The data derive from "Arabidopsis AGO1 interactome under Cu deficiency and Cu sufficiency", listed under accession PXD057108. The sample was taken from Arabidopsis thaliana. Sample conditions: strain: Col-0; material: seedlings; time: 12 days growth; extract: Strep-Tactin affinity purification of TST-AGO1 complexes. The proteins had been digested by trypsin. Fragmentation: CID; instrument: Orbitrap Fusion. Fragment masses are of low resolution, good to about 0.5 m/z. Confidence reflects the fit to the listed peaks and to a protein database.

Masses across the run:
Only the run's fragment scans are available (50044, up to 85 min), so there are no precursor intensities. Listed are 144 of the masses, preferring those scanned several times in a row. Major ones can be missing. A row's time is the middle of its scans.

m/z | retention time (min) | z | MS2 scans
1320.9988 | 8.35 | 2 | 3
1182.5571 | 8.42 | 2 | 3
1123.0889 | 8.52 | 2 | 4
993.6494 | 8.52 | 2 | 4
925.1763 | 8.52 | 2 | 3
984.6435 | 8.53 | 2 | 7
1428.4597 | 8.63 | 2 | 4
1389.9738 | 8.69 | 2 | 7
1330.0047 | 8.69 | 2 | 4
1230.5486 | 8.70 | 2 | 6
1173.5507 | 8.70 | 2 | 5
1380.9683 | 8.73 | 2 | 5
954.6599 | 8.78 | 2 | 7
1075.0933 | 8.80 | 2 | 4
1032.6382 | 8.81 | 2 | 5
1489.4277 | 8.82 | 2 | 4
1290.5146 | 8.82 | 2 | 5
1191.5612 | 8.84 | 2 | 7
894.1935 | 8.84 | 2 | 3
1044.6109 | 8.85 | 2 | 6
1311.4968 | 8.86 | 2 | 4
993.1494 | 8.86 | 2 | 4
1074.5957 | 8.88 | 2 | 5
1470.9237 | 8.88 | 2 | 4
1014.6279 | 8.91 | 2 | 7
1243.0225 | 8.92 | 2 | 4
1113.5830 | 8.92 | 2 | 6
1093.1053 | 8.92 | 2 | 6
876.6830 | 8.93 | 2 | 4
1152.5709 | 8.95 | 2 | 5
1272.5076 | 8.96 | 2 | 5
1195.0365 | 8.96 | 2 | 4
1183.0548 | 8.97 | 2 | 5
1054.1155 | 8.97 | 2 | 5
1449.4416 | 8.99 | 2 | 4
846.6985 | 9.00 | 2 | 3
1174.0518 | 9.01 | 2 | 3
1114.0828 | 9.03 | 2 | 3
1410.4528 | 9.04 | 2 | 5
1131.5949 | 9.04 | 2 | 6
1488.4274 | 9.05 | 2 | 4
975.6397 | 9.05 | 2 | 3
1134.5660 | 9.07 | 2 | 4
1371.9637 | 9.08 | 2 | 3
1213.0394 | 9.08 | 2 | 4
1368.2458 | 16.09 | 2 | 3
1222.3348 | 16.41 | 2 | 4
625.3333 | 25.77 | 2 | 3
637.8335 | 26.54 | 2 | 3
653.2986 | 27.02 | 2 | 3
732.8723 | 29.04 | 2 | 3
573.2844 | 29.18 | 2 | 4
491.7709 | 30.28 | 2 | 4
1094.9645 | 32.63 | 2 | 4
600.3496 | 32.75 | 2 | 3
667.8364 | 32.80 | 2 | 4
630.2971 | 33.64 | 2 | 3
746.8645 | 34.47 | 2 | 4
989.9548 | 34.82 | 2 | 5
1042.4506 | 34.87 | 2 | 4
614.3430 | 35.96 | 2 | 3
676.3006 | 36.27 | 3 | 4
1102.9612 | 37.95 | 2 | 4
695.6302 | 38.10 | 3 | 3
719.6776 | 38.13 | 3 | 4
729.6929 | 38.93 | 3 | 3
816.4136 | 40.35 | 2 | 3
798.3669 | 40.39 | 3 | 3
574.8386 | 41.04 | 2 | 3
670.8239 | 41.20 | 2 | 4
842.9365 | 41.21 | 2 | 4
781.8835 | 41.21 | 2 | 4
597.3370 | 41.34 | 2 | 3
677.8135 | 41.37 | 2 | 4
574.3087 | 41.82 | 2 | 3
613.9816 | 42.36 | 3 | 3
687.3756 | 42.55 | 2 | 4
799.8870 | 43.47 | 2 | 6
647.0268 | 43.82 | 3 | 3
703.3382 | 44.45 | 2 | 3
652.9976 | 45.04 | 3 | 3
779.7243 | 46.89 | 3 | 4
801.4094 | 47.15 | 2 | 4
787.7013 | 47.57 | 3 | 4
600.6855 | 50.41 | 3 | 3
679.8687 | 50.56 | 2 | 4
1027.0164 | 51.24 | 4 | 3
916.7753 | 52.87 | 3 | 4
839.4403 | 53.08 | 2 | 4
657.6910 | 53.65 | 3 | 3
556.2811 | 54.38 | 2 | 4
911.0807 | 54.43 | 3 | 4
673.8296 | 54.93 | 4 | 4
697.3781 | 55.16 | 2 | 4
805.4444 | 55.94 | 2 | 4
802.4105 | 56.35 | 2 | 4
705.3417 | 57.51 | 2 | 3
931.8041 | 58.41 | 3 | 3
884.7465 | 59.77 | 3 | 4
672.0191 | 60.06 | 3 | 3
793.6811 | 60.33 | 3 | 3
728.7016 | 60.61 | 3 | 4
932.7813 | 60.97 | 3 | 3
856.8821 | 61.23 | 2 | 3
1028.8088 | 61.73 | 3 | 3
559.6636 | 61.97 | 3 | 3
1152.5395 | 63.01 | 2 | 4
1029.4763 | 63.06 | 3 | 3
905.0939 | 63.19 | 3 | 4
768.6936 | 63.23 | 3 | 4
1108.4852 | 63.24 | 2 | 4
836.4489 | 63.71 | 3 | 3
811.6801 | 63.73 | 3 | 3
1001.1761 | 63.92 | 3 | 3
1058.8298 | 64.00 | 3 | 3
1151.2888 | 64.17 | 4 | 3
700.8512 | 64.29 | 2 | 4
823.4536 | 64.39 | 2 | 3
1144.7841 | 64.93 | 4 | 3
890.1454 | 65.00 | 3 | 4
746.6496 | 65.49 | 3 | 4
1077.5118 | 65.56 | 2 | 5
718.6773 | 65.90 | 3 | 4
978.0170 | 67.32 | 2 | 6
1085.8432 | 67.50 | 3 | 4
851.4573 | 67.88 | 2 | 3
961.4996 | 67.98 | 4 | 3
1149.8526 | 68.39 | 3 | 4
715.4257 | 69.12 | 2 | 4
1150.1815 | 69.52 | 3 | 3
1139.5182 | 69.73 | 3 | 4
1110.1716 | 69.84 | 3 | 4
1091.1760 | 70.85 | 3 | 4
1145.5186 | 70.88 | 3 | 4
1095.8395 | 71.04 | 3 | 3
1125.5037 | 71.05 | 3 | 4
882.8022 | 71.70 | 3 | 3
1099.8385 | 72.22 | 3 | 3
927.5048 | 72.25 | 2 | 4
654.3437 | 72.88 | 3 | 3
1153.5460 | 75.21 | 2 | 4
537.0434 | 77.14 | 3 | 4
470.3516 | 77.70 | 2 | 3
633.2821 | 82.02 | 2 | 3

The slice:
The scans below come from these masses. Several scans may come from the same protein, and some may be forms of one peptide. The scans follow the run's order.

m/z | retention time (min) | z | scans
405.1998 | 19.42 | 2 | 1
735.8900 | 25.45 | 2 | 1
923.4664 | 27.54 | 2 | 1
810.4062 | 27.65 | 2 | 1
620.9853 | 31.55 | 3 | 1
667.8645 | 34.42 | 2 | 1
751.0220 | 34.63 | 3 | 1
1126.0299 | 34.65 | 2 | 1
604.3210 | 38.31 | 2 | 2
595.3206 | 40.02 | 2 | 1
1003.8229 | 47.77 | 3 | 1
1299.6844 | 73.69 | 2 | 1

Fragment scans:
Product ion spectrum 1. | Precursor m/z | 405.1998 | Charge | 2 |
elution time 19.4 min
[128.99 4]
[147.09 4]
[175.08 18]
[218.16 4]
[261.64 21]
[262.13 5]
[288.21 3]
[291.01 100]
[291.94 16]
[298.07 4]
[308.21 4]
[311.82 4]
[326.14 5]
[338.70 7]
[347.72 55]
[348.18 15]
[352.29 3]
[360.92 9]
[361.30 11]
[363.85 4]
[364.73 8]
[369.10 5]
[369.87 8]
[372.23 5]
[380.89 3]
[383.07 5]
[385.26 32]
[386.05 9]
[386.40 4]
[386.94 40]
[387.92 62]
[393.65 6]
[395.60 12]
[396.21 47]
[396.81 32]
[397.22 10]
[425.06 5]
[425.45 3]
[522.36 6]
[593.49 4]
Assignments: {"y1 +R": 175.08, "y2 +L": 288.21, "y3 +P": 385.26, "y4 +H": 522.36, "y6^2+ +GD": 347.72, "b4": 425.06, "y4^2+ or b5^2+": 261.64, "parent-18^2+": 396.21}
Match: DGDHPLR
Confidence: confident, 99%
Runners-up: nothing close

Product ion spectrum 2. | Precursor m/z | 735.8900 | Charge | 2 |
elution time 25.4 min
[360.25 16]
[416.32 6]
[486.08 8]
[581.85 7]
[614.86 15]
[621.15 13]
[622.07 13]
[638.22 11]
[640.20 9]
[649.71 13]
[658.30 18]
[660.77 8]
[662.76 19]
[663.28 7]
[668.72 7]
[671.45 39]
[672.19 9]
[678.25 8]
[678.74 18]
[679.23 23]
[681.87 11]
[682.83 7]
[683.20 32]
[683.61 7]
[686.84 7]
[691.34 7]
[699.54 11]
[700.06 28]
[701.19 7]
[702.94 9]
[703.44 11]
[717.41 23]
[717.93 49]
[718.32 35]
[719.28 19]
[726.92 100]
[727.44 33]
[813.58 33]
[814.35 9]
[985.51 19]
Assignments: {"y6": 813.58, "y8 +GD": 985.51, "y10^2+ +KD": 614.86, "y11^2+ +L": 671.45, "b4": 486.08, "b6 +GD": 658.30, "b6-18": 640.20, "parent-18^2+": 726.92}
Match: ELKDGDHPLRYK
Confidence: probable, 90%
Runners-up: nothing close

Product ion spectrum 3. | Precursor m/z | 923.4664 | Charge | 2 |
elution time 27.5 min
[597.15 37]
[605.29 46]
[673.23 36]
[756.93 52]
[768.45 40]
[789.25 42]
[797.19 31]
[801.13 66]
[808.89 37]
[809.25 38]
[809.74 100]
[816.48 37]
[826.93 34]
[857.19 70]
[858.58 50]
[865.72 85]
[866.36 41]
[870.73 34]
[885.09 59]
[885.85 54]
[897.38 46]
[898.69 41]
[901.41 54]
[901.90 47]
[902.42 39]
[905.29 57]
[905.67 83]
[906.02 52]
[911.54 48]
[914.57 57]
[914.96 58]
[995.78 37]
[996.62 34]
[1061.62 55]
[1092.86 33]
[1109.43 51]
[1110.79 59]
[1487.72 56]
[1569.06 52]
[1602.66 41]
Assignments: {"y8": 898.69, "y10 +PN": 1109.43, "y13 +YTN": 1487.72, "y14 +D": 1602.66, "b9": 1061.62, "b5-18": 605.29, "parent-18^2+": 914.57}
Match: SRDYTNPNLPAEQKGR
Confidence: probable, 90%
Runners-up: nothing close

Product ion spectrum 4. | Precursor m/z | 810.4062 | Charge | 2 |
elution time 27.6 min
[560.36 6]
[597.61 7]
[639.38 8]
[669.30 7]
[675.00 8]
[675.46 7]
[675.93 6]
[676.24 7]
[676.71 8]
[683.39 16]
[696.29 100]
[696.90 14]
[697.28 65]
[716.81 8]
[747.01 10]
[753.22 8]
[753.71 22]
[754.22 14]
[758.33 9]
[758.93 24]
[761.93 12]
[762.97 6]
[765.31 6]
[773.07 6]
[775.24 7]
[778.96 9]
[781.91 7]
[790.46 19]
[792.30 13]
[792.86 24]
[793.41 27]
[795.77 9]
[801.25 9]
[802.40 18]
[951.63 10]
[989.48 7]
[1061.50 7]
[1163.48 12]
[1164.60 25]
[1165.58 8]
Assignments: {"y4": 560.36, "y5 +D": 675.46, "y7 +FE": 951.63, "y9 +PD": 1163.48, "y10^2+ +N": 639.38, "y11^2+ +A": 675.00, "y13^2+ +GT": 753.71, "b7": 669.30, "parent-18^2+": 801.25}
Match: LGTANPDFEDEKKR
Confidence: probable, 90%
Runners-up: nothing close

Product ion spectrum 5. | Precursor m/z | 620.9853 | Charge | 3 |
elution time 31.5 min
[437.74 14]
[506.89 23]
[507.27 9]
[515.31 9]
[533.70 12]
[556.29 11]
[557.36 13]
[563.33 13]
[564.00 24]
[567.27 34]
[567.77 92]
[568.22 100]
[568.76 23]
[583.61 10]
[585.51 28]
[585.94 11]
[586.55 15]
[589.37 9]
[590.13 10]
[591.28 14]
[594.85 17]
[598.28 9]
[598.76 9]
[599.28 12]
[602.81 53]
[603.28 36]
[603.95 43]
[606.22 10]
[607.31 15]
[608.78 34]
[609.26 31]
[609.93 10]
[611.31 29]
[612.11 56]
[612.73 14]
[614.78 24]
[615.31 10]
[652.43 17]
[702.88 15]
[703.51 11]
Assignments: {"y12^2+": 652.43, "y13^2+ +T": 702.88, "b5": 557.36}
Match: QPETTTEAEAPSLTTKR as its M+1 isotope
Confidence: possible, 40%
Runners-up: C[Carbamidomethyl]GILAVLGC[Carbamidomethyl]VDNSQAKR (unlikely, 10%); other (possible, 50%)
The fragments do not clearly separate these candidates.

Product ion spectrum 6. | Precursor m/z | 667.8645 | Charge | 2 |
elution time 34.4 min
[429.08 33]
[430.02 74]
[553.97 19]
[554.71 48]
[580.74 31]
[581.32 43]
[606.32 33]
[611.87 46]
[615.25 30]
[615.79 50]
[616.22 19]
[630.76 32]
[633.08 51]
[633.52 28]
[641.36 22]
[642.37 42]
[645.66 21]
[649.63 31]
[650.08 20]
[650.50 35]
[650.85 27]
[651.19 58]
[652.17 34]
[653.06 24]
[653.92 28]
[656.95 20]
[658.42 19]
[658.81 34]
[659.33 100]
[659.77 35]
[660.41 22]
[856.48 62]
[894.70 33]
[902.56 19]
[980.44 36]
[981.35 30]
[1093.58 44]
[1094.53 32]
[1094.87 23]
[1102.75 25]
Assignments: none made
Match: no confident match

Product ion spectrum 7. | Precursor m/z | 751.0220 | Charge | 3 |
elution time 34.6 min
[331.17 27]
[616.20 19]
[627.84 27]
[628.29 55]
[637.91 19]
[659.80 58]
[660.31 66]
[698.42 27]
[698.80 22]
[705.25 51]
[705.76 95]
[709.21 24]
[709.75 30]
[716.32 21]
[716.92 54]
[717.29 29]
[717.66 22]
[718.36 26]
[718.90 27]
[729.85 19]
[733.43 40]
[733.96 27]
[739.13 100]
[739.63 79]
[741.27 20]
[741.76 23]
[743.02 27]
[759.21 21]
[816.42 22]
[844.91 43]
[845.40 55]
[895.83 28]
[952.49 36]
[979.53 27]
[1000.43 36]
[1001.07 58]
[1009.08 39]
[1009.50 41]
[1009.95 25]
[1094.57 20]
Assignments: {"y7": 816.42, "y8 +Y": 979.53, "y9 +D": 1094.57, "y10^2+ +H": 616.20, "y11^2+ +S": 659.80, "y15^2+": 844.91, "y16^2+ +T": 895.83, "y18^2+ +NI": 1009.08, "b6": 660.31, "b12-18^2+": 627.84, "b3-18 or b6^2+": 331.17, "y6 or b7": 717.29}
Match: HPNITPGTDSHDYVNSNLNR
Confidence: confident, 99%
Runners-up: nothing close

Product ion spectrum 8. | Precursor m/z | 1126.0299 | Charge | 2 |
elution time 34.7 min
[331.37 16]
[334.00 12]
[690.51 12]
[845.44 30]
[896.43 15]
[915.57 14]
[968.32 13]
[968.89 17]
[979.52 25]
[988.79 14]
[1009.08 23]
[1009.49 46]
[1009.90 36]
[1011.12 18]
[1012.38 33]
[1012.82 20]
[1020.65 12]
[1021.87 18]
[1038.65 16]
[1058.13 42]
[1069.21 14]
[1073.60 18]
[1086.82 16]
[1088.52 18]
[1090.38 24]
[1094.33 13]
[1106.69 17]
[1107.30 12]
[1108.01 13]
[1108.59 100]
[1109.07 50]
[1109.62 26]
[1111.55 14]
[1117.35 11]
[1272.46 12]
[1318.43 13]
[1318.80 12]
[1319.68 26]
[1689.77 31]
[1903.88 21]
Same neutral mass as scan 7, at another charge and at about the same time. The peaks in common include scan 7's y8, y9 and y18^2+.
Assignments: {"y8": 979.52, "y9 +D": 1094.33, "y11 +SH": 1318.43, "y18^2+": 1009.08, "b10": 1020.65, "b12 +HD": 1272.46, "b9-18": 915.57, "parent-18^2+": 1117.35}
Match: HPNITPGTDSHDYVNSNLNR
Confidence: probable, 90%
Runners-up: nothing close

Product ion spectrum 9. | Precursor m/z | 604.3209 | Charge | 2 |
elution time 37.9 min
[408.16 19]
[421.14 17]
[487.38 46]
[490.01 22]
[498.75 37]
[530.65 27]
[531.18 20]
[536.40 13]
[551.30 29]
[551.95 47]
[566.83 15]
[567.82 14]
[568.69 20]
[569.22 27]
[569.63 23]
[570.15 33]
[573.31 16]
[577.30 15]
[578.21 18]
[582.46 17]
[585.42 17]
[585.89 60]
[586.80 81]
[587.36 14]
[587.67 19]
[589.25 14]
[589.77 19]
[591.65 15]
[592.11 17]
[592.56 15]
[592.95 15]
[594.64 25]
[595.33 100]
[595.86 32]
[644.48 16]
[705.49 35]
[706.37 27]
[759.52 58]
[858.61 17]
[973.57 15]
Assignments: {"y5": 644.48, "y6 +D": 759.52, "y7 +V": 858.61, "y8 +D": 973.57, "y8^2+": 487.38, "parent-18^2+": 595.33}
Match: FSDVDEVIKR
Confidence: confident, 99%
Runners-up: nothing close

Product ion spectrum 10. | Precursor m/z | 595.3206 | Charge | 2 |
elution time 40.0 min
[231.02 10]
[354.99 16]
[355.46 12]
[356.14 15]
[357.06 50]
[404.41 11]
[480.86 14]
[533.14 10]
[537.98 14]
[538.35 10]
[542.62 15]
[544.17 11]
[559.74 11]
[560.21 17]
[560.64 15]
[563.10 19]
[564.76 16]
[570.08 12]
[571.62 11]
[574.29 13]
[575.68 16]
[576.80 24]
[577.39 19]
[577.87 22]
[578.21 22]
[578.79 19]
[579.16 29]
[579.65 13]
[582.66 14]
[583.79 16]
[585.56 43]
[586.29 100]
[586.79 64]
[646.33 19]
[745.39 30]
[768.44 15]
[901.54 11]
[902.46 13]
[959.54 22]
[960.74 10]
Assignments: {"y4": 404.41, "y5 +E": 533.14, "y6 +L": 646.33, "y7 +V": 745.39, "y9 +TL": 959.54, "b2 +TE": 231.02, "b5 +TLV": 544.17, "b7-18": 768.44, "parent-18^2+": 586.29, "y9 M+1": 960.74}
Match: TETLVLEGEAK
Confidence: confident, 99%
Runners-up: nothing close

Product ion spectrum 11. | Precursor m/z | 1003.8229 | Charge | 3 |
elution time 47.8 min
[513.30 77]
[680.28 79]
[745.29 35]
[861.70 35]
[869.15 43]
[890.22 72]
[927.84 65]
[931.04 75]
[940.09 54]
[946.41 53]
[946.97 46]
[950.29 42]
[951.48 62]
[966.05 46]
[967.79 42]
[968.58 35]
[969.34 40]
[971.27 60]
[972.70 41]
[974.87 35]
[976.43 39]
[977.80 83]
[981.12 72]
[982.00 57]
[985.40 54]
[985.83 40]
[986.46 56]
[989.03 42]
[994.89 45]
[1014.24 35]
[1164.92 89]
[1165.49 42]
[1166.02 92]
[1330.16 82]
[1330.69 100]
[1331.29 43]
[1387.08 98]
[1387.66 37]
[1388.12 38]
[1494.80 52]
Assignments: {"y18^2+": 950.29, "y22^2+": 1165.49, "y26^2+": 1330.16, "b7": 680.28, "b13": 1387.66}
Match: VHLSGGEPAFDNYDTSGPQNVNAHIGLAK as its M+1 isotope
Confidence: possible, 50%
Runners-up: VHLSGGEPAFDN[Deamidated]YDTSGPQNVNAHIGLAK (unlikely, 10%); other (possible, 40%)
The 1 Da shift has two readings: isotope or deamidation.

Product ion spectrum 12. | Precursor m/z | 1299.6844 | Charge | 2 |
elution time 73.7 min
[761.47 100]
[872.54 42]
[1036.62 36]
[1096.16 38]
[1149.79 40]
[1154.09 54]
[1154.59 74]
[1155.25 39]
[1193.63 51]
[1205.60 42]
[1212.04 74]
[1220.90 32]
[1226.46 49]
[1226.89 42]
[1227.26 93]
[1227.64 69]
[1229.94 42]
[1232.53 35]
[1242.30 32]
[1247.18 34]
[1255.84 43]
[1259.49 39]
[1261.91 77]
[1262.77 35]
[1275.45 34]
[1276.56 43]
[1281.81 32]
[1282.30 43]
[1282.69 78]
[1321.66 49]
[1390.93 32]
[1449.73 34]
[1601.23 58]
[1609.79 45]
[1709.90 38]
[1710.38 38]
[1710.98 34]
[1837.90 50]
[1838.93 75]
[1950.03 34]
Assignments: {"y7": 761.47, "y9 +FQ": 1036.62, "y10 +L": 1149.79, "y12 +LQ": 1390.93, "y19^2+": 1096.16, "b12": 1321.66, "b13 +Q": 1449.73, "b15 +LF": 1709.90, "b16 +Q": 1837.90, "b22^2+": 1226.89}
Match: NVGHEISENDLLQLFQPFGVITK
Confidence: probable, 90%
Runners-up: nothing close

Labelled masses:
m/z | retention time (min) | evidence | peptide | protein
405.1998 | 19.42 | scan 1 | DGDHPLR | NCBP
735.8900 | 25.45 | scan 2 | ELKDGDHPLRYK | NCBP
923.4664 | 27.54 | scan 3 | SRDYTNPNLPAEQKGR | At1g43190
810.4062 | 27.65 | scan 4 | LGTANPDFEDEKKR | KLCR1
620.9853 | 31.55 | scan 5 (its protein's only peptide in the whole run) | QPETTTEAEAPSLTTKR as its M+1 isotope (only a guess) | AT3G11930 protein (B9DG73), if the peptide is right (rests on one peptide)
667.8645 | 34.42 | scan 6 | not assigned | -
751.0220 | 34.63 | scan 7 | HPNITPGTDSHDYVNSNLNR | At1g43190
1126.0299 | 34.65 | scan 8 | HPNITPGTDSHDYVNSNLNR | At1g43190
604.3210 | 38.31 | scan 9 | FSDVDEVIKR | ALDH2B4
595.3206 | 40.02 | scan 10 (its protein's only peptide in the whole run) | TETLVLEGEAK | AT3G11930 protein (B9DG73) (rests on one peptide)
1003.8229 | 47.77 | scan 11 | VHLSGGEPAFDNYDTSGPQNVNAHIGLAK as its M+1 isotope (only a guess) | THIC, if the peptide is right
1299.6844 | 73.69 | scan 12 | NVGHEISENDLLQLFQPFGVITK | At1g43190

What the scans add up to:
- Scans 1 and 2: 2 peptides of Eukaryotic translation initiation factor NCBP (NCBP, Q9FK59). These scans cover residues 37-48 of its 221 residues.
- Scans 3, 7, 8 and 12: 3 peptides of Polypyrimidine tract-binding protein homolog 3 (At1g43190, Q6ICX4). These scans cover residues 12-34, 189-204 and 319-338 of its 432 residues.